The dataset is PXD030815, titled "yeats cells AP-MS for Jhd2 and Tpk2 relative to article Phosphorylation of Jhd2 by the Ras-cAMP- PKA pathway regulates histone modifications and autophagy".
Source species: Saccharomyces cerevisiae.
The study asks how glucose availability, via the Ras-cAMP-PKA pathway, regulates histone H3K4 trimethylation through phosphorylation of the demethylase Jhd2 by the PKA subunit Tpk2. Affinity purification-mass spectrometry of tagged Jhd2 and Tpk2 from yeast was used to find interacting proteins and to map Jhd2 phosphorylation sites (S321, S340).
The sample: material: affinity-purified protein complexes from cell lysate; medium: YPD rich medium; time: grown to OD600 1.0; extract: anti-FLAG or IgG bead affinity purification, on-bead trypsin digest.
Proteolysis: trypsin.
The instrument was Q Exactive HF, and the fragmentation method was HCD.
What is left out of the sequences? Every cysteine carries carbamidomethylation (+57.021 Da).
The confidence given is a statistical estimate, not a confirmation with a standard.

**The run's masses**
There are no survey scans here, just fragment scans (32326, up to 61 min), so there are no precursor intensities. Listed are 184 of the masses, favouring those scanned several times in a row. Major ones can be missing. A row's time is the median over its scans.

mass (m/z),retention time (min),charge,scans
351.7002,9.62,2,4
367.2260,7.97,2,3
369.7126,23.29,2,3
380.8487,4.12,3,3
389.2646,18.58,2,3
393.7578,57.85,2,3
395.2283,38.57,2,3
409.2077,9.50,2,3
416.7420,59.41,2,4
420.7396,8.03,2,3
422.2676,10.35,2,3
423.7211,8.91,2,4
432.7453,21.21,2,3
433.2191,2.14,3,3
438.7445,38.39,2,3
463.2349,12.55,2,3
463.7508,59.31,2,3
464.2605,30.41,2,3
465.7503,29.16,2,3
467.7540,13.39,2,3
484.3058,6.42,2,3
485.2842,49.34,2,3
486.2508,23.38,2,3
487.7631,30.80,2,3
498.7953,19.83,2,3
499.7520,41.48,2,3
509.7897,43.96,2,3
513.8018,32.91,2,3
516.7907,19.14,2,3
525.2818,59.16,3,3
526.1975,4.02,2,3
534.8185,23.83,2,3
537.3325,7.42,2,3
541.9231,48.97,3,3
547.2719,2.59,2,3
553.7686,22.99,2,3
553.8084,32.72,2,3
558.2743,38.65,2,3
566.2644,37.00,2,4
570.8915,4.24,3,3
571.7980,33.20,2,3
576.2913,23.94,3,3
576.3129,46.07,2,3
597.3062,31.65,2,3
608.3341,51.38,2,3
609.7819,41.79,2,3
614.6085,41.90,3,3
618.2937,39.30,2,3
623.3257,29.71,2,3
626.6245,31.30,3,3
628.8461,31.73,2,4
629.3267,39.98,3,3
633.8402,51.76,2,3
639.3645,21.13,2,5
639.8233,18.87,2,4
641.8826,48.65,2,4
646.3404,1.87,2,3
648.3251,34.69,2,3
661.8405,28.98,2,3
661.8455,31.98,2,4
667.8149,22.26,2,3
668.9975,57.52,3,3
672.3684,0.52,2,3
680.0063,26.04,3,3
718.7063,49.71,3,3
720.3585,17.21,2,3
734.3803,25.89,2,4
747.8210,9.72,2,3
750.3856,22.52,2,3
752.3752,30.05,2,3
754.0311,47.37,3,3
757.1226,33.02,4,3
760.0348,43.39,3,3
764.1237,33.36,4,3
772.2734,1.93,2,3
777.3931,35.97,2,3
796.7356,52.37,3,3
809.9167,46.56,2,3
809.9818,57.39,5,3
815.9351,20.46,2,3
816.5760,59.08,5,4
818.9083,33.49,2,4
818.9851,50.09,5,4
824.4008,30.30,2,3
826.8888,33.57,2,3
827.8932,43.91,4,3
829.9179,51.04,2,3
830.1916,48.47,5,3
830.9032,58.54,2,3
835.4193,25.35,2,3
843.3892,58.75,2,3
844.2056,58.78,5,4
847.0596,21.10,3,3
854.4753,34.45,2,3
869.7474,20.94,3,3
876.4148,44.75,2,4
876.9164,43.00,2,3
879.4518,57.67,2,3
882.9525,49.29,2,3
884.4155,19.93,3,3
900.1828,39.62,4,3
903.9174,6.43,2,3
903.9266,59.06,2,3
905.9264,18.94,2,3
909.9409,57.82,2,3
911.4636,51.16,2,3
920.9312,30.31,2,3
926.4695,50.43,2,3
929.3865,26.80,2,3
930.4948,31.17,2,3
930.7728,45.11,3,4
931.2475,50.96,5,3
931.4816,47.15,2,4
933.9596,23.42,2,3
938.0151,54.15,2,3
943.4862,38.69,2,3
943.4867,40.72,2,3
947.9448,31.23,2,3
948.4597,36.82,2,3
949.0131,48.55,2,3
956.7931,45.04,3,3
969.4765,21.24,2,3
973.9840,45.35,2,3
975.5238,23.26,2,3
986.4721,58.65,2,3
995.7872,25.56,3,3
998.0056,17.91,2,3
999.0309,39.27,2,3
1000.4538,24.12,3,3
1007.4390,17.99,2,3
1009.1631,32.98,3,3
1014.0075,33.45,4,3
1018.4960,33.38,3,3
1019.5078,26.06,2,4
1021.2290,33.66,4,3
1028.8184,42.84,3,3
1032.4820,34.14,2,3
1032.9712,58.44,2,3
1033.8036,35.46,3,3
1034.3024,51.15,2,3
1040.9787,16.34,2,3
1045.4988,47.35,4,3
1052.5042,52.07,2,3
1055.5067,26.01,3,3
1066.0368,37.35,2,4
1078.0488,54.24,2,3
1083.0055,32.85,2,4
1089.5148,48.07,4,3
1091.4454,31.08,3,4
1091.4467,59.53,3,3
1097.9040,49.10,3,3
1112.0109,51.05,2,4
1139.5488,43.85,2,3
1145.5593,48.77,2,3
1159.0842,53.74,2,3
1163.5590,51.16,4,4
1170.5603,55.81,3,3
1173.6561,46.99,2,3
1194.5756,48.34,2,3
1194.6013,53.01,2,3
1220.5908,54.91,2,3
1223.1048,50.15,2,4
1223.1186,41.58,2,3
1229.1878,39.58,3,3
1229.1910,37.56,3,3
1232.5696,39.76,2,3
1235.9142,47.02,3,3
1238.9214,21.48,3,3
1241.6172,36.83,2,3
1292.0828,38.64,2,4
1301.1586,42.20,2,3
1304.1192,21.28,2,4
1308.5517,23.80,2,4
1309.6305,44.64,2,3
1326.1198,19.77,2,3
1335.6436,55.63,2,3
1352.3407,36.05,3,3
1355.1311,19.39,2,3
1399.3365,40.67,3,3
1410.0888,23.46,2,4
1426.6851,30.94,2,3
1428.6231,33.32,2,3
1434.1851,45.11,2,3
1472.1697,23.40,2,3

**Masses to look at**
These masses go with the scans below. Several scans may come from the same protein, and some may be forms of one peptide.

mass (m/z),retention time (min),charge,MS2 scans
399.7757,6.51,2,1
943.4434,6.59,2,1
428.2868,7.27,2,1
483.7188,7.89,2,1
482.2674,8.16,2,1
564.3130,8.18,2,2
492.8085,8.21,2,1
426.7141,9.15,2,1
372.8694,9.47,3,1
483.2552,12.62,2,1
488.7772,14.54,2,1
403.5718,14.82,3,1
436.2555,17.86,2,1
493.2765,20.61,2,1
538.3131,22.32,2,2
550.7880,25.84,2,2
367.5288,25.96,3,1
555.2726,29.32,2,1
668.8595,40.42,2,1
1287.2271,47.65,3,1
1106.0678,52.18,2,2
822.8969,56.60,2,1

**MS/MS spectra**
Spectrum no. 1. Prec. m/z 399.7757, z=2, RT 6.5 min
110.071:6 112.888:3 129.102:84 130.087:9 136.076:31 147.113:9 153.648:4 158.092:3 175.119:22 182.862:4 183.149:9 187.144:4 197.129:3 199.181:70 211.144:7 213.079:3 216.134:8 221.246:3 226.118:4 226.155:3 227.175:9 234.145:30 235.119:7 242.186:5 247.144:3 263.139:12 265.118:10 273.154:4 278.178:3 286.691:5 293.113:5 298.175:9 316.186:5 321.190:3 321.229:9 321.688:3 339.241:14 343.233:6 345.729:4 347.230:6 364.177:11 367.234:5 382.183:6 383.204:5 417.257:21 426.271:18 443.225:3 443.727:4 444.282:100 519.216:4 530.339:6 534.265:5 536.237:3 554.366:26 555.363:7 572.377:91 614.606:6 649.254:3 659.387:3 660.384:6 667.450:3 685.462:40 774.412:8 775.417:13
Ranked matches:
1. IIKPISK (98%)
Peak identities:
- y4, 444.282
- y5, 572.377
- y1-H2O, 129.102
- a2, 199.181
- y6, 685.462
- y2, 234.145
- y5-H2O, 554.366
- y4-H2O, 426.271
- int(IKP), 339.241
- b2, 227.175
- int(PI-CO), 183.149
- y1-NH3, 130.087
- int(PIS), 298.175
- y1, 147.113
- y2-H2O, 216.134
- int(PI), 211.144
- y3, 347.230
- y6^2, 343.233
- y5^2, 286.691
- int(IK), 242.186
- y5-NH3^2, 278.178
- int(KP), 226.155
- y6-H2O, 667.450

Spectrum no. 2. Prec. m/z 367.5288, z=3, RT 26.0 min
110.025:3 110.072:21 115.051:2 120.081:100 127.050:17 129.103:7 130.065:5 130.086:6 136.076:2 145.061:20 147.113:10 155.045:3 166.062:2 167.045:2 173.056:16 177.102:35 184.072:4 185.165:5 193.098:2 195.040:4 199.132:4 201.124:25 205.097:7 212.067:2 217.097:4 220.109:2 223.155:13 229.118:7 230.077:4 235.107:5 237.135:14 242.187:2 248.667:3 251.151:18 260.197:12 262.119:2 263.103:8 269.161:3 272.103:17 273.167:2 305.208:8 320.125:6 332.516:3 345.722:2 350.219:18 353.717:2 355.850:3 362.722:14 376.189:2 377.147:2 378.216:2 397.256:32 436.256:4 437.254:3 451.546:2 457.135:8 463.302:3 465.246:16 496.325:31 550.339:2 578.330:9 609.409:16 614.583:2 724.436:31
Ranked matches:
1. DGGFDLVHIK (99%)
Peak identities:
- imm(F), 120.081
- int(GF-CO), 177.102
- y3, 397.256
- y6, 724.436
- y4, 496.325
- int(DL-CO), 201.124
- imm(H), 110.072
- a2, 145.061
- int(HI), 251.151
- int(LVH), 350.219
- b2, 173.056
- int(DLVH), 465.246
- y5, 609.409
- int(VH), 237.135
- y6^2, 362.722
- int(HI-CO), 223.155
- y2, 260.197
- y1, 147.113
- int(FD), 263.103
- y5^2, 305.208
- int(GF), 205.097
- y1-H2O, 129.103
- int(DL), 229.118
- int(GFD), 320.125
- y1-NH3, 130.086
- int(FD-CO), 235.107
- b3, 230.077
- y3^2, 199.132
- y7^2, 436.256
- b2-H2O, 155.045
- int(LVHI), 463.302
- y4^2, 248.667
- y6-H2O^2, 353.717
- b4, 377.147
- b3-H2O, 212.067
- int(GG), 115.051
- y2-H2O, 242.187
- int(GGF), 262.119
- int(FDL), 376.189

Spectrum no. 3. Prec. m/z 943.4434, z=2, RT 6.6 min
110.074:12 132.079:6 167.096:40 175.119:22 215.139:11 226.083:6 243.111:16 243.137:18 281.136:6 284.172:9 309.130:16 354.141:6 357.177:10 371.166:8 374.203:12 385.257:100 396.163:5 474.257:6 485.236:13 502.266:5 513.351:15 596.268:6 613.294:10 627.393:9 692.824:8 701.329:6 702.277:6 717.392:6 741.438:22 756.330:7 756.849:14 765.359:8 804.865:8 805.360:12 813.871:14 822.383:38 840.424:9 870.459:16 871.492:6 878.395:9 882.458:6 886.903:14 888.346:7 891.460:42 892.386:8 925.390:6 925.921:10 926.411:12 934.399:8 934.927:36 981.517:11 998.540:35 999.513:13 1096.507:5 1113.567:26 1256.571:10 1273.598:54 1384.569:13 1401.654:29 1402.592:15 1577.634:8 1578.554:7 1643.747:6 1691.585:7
Ranked matches:
1. IENQQCDQENNKPLR (99%)
Peak identities:
- y3, 385.257
- y10, 1273.598
- y13^2, 822.383
- parent-NH3^2, 934.927
- y8, 998.540
- y11, 1401.654
- y9, 1113.567
- y1, 175.119
- y6, 741.438
- b2, 243.137
- int(NQ), 243.111
- y4, 513.351
- y12-NH3^2, 756.849
- y14^2, 886.903
- y13-NH3^2, 813.871
- b4, 485.236
- y8-NH3, 981.517
- a2, 215.139
- b5, 613.294
- b3, 357.177
- y10-NH3, 1256.571
- y5, 627.393
- y14-NH3^2, 878.395
- int(NQQ), 371.166
- y12^2, 765.359
- y11-NH3^2, 692.824
- b7, 888.346
- y11^2, 701.329
- y13, 1643.747
- b5-NH3, 596.268

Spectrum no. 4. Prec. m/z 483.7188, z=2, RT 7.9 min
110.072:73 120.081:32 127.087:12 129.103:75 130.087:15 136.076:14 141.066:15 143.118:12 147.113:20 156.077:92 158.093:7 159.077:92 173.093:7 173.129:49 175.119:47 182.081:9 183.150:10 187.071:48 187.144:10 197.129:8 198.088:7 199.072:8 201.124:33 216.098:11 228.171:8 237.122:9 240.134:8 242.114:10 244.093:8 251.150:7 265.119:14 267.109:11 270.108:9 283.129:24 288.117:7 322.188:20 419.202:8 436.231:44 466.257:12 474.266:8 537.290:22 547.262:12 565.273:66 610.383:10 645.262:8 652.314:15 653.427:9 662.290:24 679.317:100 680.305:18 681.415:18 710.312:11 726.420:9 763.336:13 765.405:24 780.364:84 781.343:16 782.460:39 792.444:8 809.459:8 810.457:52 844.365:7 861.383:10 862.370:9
Ranked matches:
1. DATNENFR (99%)
Peak identities:
- y5, 679.317
- a2, 159.077
- y6, 780.364
- y4, 565.273
- b2, 187.071
- y1, 175.119
- y3, 436.231
- imm(F), 120.081
- y5-NH3, 662.290
- y2, 322.188
- y6-NH3, 763.336
- y4-H2O, 547.262
- int(TN), 216.098
- b3-H2O, 270.108
- y3-NH3, 419.202
- int(NE), 244.093
- b3, 288.117
- int(AT), 173.093
- int(TN-H2O), 198.088
- y1-NH3, 158.093

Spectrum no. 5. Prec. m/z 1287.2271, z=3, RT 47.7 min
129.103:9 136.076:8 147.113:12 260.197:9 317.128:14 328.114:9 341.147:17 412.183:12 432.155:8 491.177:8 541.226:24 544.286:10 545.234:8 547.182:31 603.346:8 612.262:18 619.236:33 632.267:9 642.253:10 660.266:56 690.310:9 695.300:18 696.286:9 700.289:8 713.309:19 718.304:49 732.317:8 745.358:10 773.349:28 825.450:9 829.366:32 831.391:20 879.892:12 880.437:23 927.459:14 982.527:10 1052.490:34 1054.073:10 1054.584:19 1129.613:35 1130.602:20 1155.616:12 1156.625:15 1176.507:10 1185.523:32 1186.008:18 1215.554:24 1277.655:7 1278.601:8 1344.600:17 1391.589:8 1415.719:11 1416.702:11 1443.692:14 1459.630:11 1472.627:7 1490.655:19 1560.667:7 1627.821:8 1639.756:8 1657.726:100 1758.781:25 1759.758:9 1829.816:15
Ranked matches:
1. IDDCGVLPDDYQVPENAEATPTDEYGDNYEDVLK (90%)
Peak identities:
- y14, 1657.726
- b6, 660.266
- int(PDDYQV), 718.304
- y9, 1052.490
- int(PDDYQ), 619.236
- y14^2, 829.366
- y21^2, 1185.523
- b7, 773.349
- y15, 1758.781
- y10, 1215.554
- int(PENAE), 541.226
- y7, 880.437
- b13, 1490.655
- int(PENAEA), 612.262
- y11, 1344.600
- int(PEN), 341.147
- y16, 1829.816
- int(CGV), 317.128
- int(PENA), 412.183
- y1, 147.113
- y15^2, 879.892
- y12, 1459.630
- a7, 745.358
- b6-H2O, 642.253
- y21-H2O^2, 1176.507
- int(PDD), 328.114
- y2, 260.197
- y1-H2O, 129.103
- int(DCGV), 432.155
- int(PDDY), 491.177
- y5, 603.346
- b12, 1391.589
- imm(Y), 136.076
- y13, 1560.667
- b13-H2O, 1472.627

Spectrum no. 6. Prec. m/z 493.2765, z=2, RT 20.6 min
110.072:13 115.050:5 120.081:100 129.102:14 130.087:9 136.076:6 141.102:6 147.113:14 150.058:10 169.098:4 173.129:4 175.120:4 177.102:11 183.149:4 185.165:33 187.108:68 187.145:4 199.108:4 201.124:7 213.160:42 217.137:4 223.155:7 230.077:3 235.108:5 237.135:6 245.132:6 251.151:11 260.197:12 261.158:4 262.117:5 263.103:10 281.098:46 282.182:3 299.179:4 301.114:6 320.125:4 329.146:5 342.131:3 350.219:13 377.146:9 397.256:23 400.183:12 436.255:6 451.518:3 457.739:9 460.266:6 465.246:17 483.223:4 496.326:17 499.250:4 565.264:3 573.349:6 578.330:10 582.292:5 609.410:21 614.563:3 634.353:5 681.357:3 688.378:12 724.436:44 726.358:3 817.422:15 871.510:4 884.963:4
Compared with scan 2, the neutral mass is about 115.03 Da lighter. Recurring here: scan 2's y1, y2, y3, y4, y5, y6 and y7^2. Shifted by that mass: that scan's b3 to 115.050 (b2 here), b4 to 262.117 (b3 here).
Ranked matches:
1. GGFDLVHIK (99%)
Peak identities:
- imm(F), 120.081
- y6, 724.436
- y3, 397.256
- y5, 609.410
- y4, 496.326
- int(DLVH), 465.246
- y1, 147.113
- y1-H2O, 129.102
- int(LVH), 350.219
- imm(H), 110.072
- y2, 260.197
- b4, 377.146
- y1-NH3, 130.087
- y7^2, 436.255
- b3, 262.117
- b2, 115.050
- y7, 871.510
- int(GFD), 320.125
- b7, 726.358

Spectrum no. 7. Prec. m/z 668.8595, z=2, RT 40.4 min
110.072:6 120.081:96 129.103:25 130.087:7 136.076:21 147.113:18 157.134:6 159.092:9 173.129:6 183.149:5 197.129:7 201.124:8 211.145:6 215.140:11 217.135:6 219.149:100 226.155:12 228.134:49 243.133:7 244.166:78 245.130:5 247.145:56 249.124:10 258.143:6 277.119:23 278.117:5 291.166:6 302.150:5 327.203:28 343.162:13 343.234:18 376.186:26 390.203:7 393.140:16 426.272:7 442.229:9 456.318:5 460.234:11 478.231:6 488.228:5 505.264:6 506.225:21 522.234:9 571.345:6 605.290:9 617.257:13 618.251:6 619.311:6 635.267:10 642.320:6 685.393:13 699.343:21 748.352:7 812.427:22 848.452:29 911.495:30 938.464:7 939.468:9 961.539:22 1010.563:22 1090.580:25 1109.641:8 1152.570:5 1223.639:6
Ranked matches:
1. VFELYNDIVPK (99%)
Peak identities:
- a2, 219.149
- imm(F), 120.081
- y2, 244.166
- b2, 247.145
- y7, 848.452
- b3, 376.186
- y9, 1090.580
- y1-H2O, 129.103
- int(FE), 277.119
- y8, 961.539
- imm(Y), 136.076
- int(LYND), 506.225
- y1, 147.113
- y3, 343.234
- int(YND), 393.140
- int(NDI), 343.162
- y6, 685.393
- y2-H2O, 226.155
- int(EL-CO), 215.140
- int(FE-CO), 249.124
- int(NDIV), 442.229
- int(FEL), 390.203
- int(VP), 197.129
- y1-NH3, 130.087
- int(EL), 243.133
- y5, 571.345
- y4, 456.318

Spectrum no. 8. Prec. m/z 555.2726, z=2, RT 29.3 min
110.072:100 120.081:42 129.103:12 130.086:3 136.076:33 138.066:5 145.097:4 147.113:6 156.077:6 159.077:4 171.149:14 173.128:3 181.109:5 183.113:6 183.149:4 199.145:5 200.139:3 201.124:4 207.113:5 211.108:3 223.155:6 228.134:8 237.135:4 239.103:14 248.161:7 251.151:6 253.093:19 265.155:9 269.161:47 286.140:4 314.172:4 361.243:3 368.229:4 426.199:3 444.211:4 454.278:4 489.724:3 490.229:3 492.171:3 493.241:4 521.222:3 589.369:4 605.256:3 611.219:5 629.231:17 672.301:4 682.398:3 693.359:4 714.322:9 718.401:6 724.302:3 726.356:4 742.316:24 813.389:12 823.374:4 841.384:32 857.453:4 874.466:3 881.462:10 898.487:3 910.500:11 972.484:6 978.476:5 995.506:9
Ranked matches:
1. HDGGFDLVHI (99%)
Peak identities:
- imm(H), 110.072
- y2, 269.161
- imm(F), 120.081
- b8, 841.384
- b7, 742.316
- b2, 253.093
- b6, 629.231
- a8, 813.389
- a7, 714.322
- y9, 972.484
- y2-H2O, 251.151
- b6-H2O, 611.219
- y8, 857.453
- int(VH), 237.135
- b8-H2O, 823.374
- y3, 368.229
- b9^2 iso1, 490.229
- b9^2, 489.724
- b7-H2O, 724.302

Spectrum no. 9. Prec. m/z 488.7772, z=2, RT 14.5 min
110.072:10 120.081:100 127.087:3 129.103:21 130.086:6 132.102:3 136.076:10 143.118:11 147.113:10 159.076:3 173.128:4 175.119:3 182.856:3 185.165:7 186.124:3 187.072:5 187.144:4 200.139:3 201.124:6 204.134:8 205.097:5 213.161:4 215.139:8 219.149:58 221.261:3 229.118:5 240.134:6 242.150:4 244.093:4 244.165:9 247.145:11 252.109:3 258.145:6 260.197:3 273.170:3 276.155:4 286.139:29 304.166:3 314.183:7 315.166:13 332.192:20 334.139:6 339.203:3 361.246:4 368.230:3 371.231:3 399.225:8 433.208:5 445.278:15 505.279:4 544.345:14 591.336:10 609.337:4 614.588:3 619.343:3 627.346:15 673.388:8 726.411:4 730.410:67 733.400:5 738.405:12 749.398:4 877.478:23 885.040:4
Ranked matches:
1. VFGEVIQGK (99%)
Peak identities:
- imm(F), 120.081
- y7, 730.410
- a2, 219.149
- int(GEV), 286.139
- y8, 877.478
- y1-H2O, 129.103
- y3, 332.192
- b6-H2O, 627.346
- y4, 445.278
- y5, 544.345
- y3-NH3, 315.166
- b2, 247.145
- y1, 147.113
- y6, 673.388
- int(GEVI), 399.225
- y2, 204.134
- int(VI-CO), 185.165
- y3-H2O, 314.183
- int(FGE), 334.139
- int(EV-CO), 201.124
- y1-NH3, 130.086
- b4, 433.208
- int(GE), 187.072
- int(FG), 205.097
- int(EV), 229.118
- int(VI), 213.161
- int(IQ), 242.150
- int(GE-CO), 159.076
- b3, 304.166
- y2-H2O, 186.124

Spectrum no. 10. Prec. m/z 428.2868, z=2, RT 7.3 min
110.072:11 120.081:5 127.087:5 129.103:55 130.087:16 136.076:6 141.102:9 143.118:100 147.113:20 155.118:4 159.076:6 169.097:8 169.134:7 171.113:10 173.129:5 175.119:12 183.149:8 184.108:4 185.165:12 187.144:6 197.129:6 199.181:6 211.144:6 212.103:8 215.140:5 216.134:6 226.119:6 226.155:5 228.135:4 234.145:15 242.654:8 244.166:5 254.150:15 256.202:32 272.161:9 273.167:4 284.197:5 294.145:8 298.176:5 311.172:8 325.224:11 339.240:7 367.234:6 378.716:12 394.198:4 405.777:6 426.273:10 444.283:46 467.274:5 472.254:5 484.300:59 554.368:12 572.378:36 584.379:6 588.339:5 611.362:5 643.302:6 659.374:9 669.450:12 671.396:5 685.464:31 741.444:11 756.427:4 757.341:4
Relative to scan 1, the neutral mass is about 57.02 Da heavier. Shared peaks include that scan's y1, y2, y4, y5 and y6. Moved by the same mass: scan 1's b2 to 284.197 (b3 here).
Ranked matches:
1. GIIKPISK (65%)
2. GLIKSPIK (30%)
Peak identities for the first candidate:
- a2, 143.118
- y1-H2O, 129.103
- y4, 444.283
- y5, 572.378
- a3, 256.202
- y6, 685.464
- y1, 147.113
- y1-NH3, 130.087
- y2, 234.145
- y5-H2O, 554.368
- b2, 171.113
- y4-H2O, 426.273
- int(PI-CO), 183.149
- int(IKP), 339.240
- y2-H2O, 216.134
- int(PI), 211.144
- b3, 284.197
- int(KP), 226.155
- int(PIS), 298.176

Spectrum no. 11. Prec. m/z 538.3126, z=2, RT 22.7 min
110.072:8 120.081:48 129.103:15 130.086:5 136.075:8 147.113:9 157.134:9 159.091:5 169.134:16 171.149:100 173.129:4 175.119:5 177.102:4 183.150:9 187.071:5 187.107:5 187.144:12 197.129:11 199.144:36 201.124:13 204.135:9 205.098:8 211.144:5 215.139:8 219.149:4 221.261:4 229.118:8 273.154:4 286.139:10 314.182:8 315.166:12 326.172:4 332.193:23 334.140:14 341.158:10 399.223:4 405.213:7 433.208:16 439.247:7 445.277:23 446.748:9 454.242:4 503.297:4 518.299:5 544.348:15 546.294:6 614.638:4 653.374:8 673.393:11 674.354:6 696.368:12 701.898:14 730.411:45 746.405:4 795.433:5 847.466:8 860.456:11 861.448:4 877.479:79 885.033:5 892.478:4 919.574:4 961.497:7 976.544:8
Compared with scan 9, this peptide measures about 99.07 Da heavier. The peaks in common include that scan's y1, y2, y3, y4, y5, y6, y7 and y8.
Ranked matches:
1. VVFGEVIQGK (99%)
Peak identities:
- a2, 171.149
- y8, 877.479
- imm(F), 120.081
- y7, 730.411
- b2, 199.144
- y3, 332.193
- y4, 445.277
- int(VFGE), 433.208
- y1-H2O, 129.103
- y5, 544.348
- int(FGE), 334.140
- int(EV-CO), 201.124
- y3-NH3, 315.166
- y8-NH3, 860.456
- y6, 673.393
- int(GEV), 286.139
- y1, 147.113
- y2, 204.135
- int(FG), 205.098
- y3-H2O, 314.182
- y9, 976.544
- int(EV), 229.118
- y8^2, 439.247
- y2-NH3, 187.107
- int(GE), 187.071
- y1-NH3, 130.086
- int(FG-CO), 177.102
- int(GEVI), 399.223

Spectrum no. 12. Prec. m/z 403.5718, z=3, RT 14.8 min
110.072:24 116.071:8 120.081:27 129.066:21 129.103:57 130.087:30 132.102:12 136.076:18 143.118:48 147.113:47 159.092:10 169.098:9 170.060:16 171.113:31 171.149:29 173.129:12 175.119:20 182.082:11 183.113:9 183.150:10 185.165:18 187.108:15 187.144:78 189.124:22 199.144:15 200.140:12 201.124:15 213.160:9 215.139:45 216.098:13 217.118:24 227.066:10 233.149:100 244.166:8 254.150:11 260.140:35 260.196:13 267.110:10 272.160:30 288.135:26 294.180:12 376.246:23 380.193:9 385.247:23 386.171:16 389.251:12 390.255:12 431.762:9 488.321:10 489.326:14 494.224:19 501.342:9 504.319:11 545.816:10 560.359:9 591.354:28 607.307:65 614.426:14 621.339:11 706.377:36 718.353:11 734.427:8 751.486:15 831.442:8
Ranked matches:
1. TNLEHIQIIK (99%)
Peak identities:
- y3^2, 187.144
- y1-H2O, 129.103
- y1, 147.113
- y1-NH3, 130.087
- imm(H), 110.072
- y6^2, 376.246
- y6, 751.486
- y5, 614.426
- b2, 216.098
- y2, 260.196
- y7^3, 294.180
- y9-NH3^2, 545.816
- y4, 501.342
- int(LEH), 380.193
- y7-H2O^2, 431.762

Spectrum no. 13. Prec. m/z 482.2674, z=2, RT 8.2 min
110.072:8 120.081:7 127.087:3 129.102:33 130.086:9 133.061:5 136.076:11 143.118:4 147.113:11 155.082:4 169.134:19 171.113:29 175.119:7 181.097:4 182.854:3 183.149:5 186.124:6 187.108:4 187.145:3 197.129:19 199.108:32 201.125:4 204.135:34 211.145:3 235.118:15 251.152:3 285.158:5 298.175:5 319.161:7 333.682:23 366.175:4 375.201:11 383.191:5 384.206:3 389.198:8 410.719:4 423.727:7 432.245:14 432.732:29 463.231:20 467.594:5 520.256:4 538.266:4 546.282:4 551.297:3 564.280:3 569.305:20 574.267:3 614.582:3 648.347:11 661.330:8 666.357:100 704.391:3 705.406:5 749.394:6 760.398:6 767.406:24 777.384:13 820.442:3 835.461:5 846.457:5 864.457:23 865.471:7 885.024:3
Ranked matches:
1. VPTPHLDGK (99%)
Peak identities:
- y6, 666.357
- y2, 204.135
- y1-H2O, 129.102
- int(PT), 199.108
- int(PT-CO), 171.113
- y8^2, 432.732
- y7, 767.406
- y6^2, 333.682
- y8, 864.457
- int(PHLD), 463.231
- y5, 569.305
- b2, 197.129
- a2, 169.134
- int(PH), 235.118
- y4, 432.245
- y7-H2O^2, 375.201
- y1, 147.113
- y6-H2O, 648.347
- y1-NH3, 130.086
- imm(H), 110.072
- int(PTPHLD), 661.330
- y8-H2O^2, 423.727
- y3, 319.161
- y2-H2O, 186.124
- b7, 760.398
- y7-H2O, 749.394
- y5^2, 285.158
- b3, 298.175
- int(HLD), 366.175
- int(PT-H2O), 181.097
- y2-NH3, 187.108
- int(HL), 251.152
- y5-H2O, 551.297
- y7^2, 384.206

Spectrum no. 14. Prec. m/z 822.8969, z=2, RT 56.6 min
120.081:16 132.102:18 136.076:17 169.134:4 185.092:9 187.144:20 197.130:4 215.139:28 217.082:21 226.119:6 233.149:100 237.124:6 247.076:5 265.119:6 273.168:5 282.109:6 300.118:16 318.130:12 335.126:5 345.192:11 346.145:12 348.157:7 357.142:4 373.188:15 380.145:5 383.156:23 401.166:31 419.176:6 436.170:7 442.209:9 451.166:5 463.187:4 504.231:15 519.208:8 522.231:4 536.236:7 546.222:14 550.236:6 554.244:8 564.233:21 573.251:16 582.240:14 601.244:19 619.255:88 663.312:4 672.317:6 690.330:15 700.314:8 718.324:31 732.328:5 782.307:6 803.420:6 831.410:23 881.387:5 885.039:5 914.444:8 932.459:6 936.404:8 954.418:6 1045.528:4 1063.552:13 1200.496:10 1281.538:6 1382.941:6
Ranked matches:
1. TDTTYPAGFMDVITL (99%)
Peak identities:
- y2, 233.149
- int(PAGFMD), 619.255
- b4-H2O, 401.166
- y2-H2O, 215.139
- b2, 217.082
- b5-H2O, 564.233
- y1, 132.102
- imm(Y), 136.076
- imm(F), 120.081
- b3-H2O, 300.118
- int(PAGF), 373.188
- b5, 582.240
- y10, 1063.552
- int(MDV), 346.145
- b3, 318.130
- b11, 1200.496
- a5, 554.244
- b9-H2O, 936.404
- b9, 954.418
- int(TY), 265.119
- b4, 419.176
- int(TY-CO), 237.124
- b12-H2O, 1281.538
- int(PAG), 226.119
- int(MD), 247.076
- b7-H2O, 732.328
- int(GFMD), 451.166
- y10-H2O, 1045.528

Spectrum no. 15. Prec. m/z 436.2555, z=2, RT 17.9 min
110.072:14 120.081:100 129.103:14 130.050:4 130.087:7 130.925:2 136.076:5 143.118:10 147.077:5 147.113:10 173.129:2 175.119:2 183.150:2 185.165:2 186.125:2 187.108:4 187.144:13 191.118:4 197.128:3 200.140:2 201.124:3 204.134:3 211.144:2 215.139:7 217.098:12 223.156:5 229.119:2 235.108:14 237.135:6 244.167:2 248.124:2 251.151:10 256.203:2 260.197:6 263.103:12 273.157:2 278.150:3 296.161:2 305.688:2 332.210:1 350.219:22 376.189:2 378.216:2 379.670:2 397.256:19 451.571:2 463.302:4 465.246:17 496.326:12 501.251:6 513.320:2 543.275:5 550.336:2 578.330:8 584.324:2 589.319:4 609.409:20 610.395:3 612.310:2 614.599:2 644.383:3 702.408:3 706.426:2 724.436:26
Compared with scan 6, the neutral mass is about 114.04 Da lighter. Shared peaks include that scan's y1, y2, y3, y4, y5 and y6. Moved by the same mass: that scan's b4 to 263.103 (b2 here), b7 to 612.310 (b5 here).
Ranked matches:
1. FDLVHIK (99%)
Peak identities:
- imm(F), 120.081
- y6, 724.436
- int(LVH), 350.219
- y5, 609.409
- y3, 397.256
- int(DLVH), 465.246
- a2, 235.108
- imm(H), 110.072
- y1-H2O, 129.103
- b2, 263.103
- y4, 496.326
- y1, 147.113
- int(HI), 251.151
- y1-NH3, 130.087
- y2, 260.197
- int(VH), 237.135
- int(HI-CO), 223.156
- int(LVHI), 463.302
- int(DL-CO), 201.124
- b5, 612.310
- y6-H2O, 706.426
- b3, 376.189
- int(DL), 229.119
- a5, 584.324

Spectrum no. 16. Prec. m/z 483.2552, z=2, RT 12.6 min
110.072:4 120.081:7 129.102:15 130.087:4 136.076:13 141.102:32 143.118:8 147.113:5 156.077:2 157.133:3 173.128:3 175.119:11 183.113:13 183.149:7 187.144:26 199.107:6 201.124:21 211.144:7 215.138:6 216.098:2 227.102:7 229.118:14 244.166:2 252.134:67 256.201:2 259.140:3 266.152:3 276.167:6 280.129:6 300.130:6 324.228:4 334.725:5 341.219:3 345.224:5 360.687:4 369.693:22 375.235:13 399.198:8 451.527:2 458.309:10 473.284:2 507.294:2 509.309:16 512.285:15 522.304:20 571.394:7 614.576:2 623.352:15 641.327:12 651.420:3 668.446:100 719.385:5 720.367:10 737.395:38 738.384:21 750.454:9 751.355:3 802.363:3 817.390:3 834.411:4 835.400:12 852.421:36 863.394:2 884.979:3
Ranked matches:
1. LDNTFVTR (99%)
Peak identities:
- y6, 737.395
- y7, 852.421
- a2, 201.124
- y4, 522.304
- y5, 623.352
- b2, 229.118
- y3, 375.235
- y7-NH3, 835.400
- y1, 175.119
- y6-NH3, 720.367
- imm(F), 120.081
- y2, 276.167
- y6-H2O, 719.385
- y7-H2O, 834.411
- y6-NH3^2, 360.687
- y2-NH3, 259.140

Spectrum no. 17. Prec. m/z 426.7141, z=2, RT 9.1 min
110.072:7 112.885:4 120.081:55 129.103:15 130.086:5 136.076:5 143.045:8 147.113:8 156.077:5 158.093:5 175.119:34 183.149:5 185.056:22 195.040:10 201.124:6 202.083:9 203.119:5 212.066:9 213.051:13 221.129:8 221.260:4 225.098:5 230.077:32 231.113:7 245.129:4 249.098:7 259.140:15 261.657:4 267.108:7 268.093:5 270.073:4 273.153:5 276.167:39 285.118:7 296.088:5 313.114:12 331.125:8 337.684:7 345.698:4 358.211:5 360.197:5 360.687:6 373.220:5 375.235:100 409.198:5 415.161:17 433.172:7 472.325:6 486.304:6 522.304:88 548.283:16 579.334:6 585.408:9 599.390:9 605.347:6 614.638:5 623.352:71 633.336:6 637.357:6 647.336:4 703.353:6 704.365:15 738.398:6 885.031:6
Compared with scan 16, the neutral mass is about 113.08 Da lighter. Shared peaks include that scan's y1, y2, y3, y4 and y5.
Ranked matches:
1. DNTFVTR (98%)
Peak identities:
- y3, 375.235
- y4, 522.304
- y5, 623.352
- imm(F), 120.081
- y2, 276.167
- y1, 175.119
- b2, 230.077
- y2-NH3, 259.140
- b2-NH3, 213.051
- b3-H2O, 313.114
- b2-H2O, 212.066
- a2, 202.083
- b3, 331.125
- y5-H2O, 605.347
- int(VT), 201.124
- y6-NH3^2, 360.687
- y1-NH3, 158.093
- y3-NH3, 358.211
- y6-H2O^2, 360.197
- y4^2, 261.657

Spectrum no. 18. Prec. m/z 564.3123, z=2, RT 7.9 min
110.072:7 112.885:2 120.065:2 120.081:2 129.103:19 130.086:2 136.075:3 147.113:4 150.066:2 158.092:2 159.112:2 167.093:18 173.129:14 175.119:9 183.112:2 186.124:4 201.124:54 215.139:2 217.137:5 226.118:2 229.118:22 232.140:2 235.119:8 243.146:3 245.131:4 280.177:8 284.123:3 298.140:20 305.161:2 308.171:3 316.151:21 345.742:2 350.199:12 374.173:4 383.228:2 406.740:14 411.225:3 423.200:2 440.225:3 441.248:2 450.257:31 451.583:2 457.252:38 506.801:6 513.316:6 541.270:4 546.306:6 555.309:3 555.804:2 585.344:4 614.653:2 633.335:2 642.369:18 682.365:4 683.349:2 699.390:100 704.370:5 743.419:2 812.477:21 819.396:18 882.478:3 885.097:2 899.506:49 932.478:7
Ranked matches:
1. DISIGGKPQGR (99%)
Peak identities:
- y7, 699.390
- a2, 201.124
- y9, 899.506
- y4, 457.252
- y9^2, 450.257
- b2, 229.118
- y8, 812.477
- b3, 316.151
- b3-H2O, 298.140
- y6, 642.369
- y8^2, 406.740
- y7^2, 350.199
- y1, 175.119
- y10^2, 506.801
- y7-NH3, 682.365
- y5, 585.344
- int(GK), 186.124
- int(GGK), 243.146
- parent-H2O^2, 555.309
- b4-H2O, 411.225
- y4-NH3, 440.225
- y9-NH3, 882.478
- int(PQ), 226.118
- y2, 232.140
- y1-NH3, 158.092
- parent-NH3^2, 555.804
- y9-H2O^2, 441.248

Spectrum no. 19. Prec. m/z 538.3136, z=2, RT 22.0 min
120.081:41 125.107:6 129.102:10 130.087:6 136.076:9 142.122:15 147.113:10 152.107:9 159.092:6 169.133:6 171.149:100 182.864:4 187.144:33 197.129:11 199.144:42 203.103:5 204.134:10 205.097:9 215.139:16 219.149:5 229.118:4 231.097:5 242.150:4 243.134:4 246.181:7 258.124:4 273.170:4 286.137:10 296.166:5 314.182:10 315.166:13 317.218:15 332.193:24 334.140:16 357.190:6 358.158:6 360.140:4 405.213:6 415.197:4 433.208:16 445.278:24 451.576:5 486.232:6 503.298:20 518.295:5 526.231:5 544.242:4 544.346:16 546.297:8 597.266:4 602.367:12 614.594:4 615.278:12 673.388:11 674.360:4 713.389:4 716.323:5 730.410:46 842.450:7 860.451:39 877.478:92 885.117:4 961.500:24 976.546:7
The same precursor as scan 11. The peaks in common include that scan's y2, y3, y4, y5, y6, y7, y8 and y9.
Ranked matches:
1. VVFGEVIQGK (90%)
Peak identities:
- a2, 171.149
- y8, 877.478
- y7, 730.410
- b2, 199.144
- imm(F), 120.081
- y8-NH3, 860.451
- y4, 445.278
- y3, 332.193
- int(VFGE), 433.208
- int(FGE), 334.140
- y5, 544.346
- y3-NH3, 315.166
- y6, 673.388
- y1-H2O, 129.102
- y2, 204.134
- y1, 147.113
- y3-H2O, 314.182
- int(GEV), 286.137
- int(FG), 205.097
- y9, 976.546
- y1-NH3, 130.087
- y7-NH3, 713.389
- int(EV), 229.118
- int(IQ), 242.150

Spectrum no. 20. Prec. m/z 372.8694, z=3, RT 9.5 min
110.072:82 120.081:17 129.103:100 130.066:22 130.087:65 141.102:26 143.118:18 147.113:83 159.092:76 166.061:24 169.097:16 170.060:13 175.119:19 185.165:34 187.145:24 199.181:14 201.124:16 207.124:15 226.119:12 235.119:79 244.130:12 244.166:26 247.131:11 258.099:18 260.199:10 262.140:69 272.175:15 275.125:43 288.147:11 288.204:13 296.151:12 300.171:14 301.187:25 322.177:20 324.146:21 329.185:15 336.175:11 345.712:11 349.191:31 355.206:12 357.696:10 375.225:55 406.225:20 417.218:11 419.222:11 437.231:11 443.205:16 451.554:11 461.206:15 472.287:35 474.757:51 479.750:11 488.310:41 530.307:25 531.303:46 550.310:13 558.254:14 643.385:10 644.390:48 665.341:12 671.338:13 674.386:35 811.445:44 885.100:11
Ranked matches:
1. APHHWLLDK (99%)
Peak identities:
- y1-H2O, 129.103
- y1, 147.113
- imm(H), 110.072
- int(PH), 235.119
- imm(W), 159.092
- y2, 262.140
- y1-NH3, 130.087
- y3, 375.225
- y7^2, 474.757
- y6, 811.445
- int(HH), 275.125
- y4, 488.310
- y5, 674.386
- y8^3, 349.191
- a2, 141.102
- int(HW), 324.146
- y6^2, 406.225
- b2, 169.097
- y5-NH3^2, 329.185
- int(HHW), 461.206
- int(WL-CO), 272.175
- int(PH-CO), 207.124
- int(WL), 300.171
- int(PHHW), 558.254
- int(HWLL), 550.310
- int(PHHWL), 671.338
- y2-H2O, 244.130
- int(HW-CO), 296.151
- int(HH-CO), 247.131
- int(HWL), 437.231
- b3-H2O, 288.147

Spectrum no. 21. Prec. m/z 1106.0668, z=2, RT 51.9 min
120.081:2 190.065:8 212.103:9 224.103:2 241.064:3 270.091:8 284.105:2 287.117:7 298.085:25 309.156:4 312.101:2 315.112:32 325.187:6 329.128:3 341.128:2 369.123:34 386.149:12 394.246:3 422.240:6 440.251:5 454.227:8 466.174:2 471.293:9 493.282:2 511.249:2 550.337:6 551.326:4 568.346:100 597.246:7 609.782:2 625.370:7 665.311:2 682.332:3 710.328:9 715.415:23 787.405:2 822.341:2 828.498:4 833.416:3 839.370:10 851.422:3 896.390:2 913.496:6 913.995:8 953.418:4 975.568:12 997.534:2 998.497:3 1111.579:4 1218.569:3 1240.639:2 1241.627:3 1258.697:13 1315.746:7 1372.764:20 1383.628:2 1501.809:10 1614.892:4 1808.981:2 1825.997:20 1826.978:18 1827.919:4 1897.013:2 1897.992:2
Ranked matches: unassigned

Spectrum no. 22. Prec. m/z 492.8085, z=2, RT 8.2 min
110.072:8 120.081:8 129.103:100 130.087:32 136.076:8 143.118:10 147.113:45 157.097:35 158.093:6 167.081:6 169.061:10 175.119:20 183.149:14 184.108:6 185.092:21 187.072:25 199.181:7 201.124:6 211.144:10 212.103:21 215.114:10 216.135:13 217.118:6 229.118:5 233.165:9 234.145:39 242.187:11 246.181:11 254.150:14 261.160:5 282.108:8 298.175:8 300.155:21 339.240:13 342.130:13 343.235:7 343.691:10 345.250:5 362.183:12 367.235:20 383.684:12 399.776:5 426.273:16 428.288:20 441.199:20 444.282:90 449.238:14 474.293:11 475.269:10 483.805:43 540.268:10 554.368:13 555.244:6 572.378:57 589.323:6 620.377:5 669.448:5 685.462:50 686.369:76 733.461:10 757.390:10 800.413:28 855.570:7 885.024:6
Relative to scan 1, this peptide measures about 186.07 Da heavier. Recurring here: that scan's y1, y2, y4, y5, y6 and y6^2.
Ranked matches:
1. EGIIKPISK (99%)
Peak identities:
- y1-H2O, 129.103
- y4, 444.282
- y5, 572.378
- y6, 685.462
- y1, 147.113
- parent-H2O^2, 483.805
- y2, 234.145
- y1-NH3, 130.087
- b2, 187.072
- b3, 300.155
- b7-H2O^2, 367.235
- y8^2, 428.288
- y4-H2O, 426.273
- int(PI-CO), 183.149
- y5-H2O, 554.368
- y2-H2O, 216.135
- int(IKP), 339.240
- int(IK), 242.187
- b7-H2O, 733.461
- b2-H2O, 169.061
- int(PI), 211.144
- int(PIS), 298.175
- y8, 855.570
- y6^2, 343.235
- int(IS), 201.124
- y2-NH3, 217.118
- y7^2, 399.776
- b6-H2O, 620.377
Another precursor seems to contribute: SPNPDEVVK, 2+, precursor 492.75. Ions: b2 185.092, y2 246.181, y3 345.250, y4 474.293, y5 589.323, y6 686.369, y7 800.413

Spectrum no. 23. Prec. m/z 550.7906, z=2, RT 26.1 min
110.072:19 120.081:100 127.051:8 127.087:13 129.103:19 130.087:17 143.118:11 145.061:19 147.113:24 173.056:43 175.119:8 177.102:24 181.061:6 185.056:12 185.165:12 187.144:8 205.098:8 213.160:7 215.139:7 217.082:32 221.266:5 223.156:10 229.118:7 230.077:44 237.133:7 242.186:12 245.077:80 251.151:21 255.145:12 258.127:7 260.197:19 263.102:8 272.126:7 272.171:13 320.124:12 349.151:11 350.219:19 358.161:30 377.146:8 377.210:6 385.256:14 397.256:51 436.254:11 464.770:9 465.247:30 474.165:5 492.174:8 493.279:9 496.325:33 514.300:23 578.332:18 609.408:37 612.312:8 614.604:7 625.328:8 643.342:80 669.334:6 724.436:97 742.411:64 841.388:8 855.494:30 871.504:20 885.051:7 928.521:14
Same neutral mass as scan 2, in a different charge state and at about the same time. Shared peaks include scan 2's b4, y1, y2, y3, y4, y5, y6 and y7^2.
Ranked matches:
1. DGGFDLVHIK (99%)
Peak identities:
- imm(F), 120.081
- y6, 724.436
- y3, 397.256
- b3, 230.077
- b2, 173.056
- y5, 609.408
- y4, 496.325
- int(DLVH), 465.247
- y1, 147.113
- int(GF-CO), 177.102
- int(HI), 251.151
- y7, 871.504
- y2, 260.197
- int(LVH), 350.219
- y1-H2O, 129.103
- imm(H), 110.072
- a2, 145.061
- y1-NH3, 130.087
- y8, 928.521
- int(LV-CO), 185.165
- int(GFD), 320.124
- y2-H2O, 242.186
- a4, 349.151
- y7^2, 436.254
- int(HI-CO), 223.156
- y8^2, 464.770
- y9^2, 493.279
- b8, 841.388
- b5, 492.174
- b4, 377.146
- int(GF), 205.098
- int(FD), 263.102
- int(LV), 213.160
- int(VH), 237.133
- int(DL), 229.118
- b5-H2O, 474.165

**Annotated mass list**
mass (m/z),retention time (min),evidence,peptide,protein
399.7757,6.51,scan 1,IIKPISK,RPS25A (or a close relative)
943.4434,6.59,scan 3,IENQQCDQENNKPLR,CPR6
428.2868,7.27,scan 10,GIIKPISK (uncertain),"RPS25A (or a close relative), if the peptide is right"
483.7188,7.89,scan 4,DATNENFR,RPS4B
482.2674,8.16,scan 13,VPTPHLDGK,CPR6
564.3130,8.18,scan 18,DISIGGKPQGR,CPR6
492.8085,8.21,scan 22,EGIIKPISK,RPS25A (or a close relative)
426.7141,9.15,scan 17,DNTFVTR,RPS4B
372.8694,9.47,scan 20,APHHWLLDK,RPS4B
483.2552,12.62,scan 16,LDNTFVTR,RPS4B
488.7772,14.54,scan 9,VFGEVIQGK,CPR6
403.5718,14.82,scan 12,TNLEHIQIIK,CCT2
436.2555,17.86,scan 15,FDLVHIK,RPS4B
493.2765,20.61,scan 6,GGFDLVHIK,RPS4B
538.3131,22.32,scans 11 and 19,VVFGEVIQGK,CPR6
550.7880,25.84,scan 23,DGGFDLVHIK,RPS4B
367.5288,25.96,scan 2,DGGFDLVHIK,RPS4B
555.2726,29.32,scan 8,HDGGFDLVHI,RPS4B
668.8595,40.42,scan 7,VFELYNDIVPK,CPR6
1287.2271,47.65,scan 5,IDDCGVLPDDYQVPENAEATPTDEYGDNYEDVLK,CPR6
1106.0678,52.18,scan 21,unlabelled,-
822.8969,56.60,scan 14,TDTTYPAGFMDVITL,RPS4B

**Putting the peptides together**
- Scans 1 and 22: 2 peptides of Small ribosomal subunit protein eS25A (RPS25A, Q3E792). These scans cover residues 86-94 of its 108 residues. Each could also come from a close relative. Scan 10 may belong here too.
- Scans 2, 4, 6, 8, 14, 15, 16, 17, 20 and 23: 9 peptides of Small ribosomal subunit protein eS4B (RPS4B, P0CX36). These scans cover residues 14-22, 78-100, 201-211 and 214-221 of its 261 residues.
- Scans 3, 5, 7, 9, 11, 13, 18 and 19: 7 peptides of Peptidyl-prolyl cis-trans isomerase CPR6 (CPR6, P53691). These scans cover residues 9-19, 21-31, 126-134, 136-145, 151-165 and 169-202 of its 371 residues.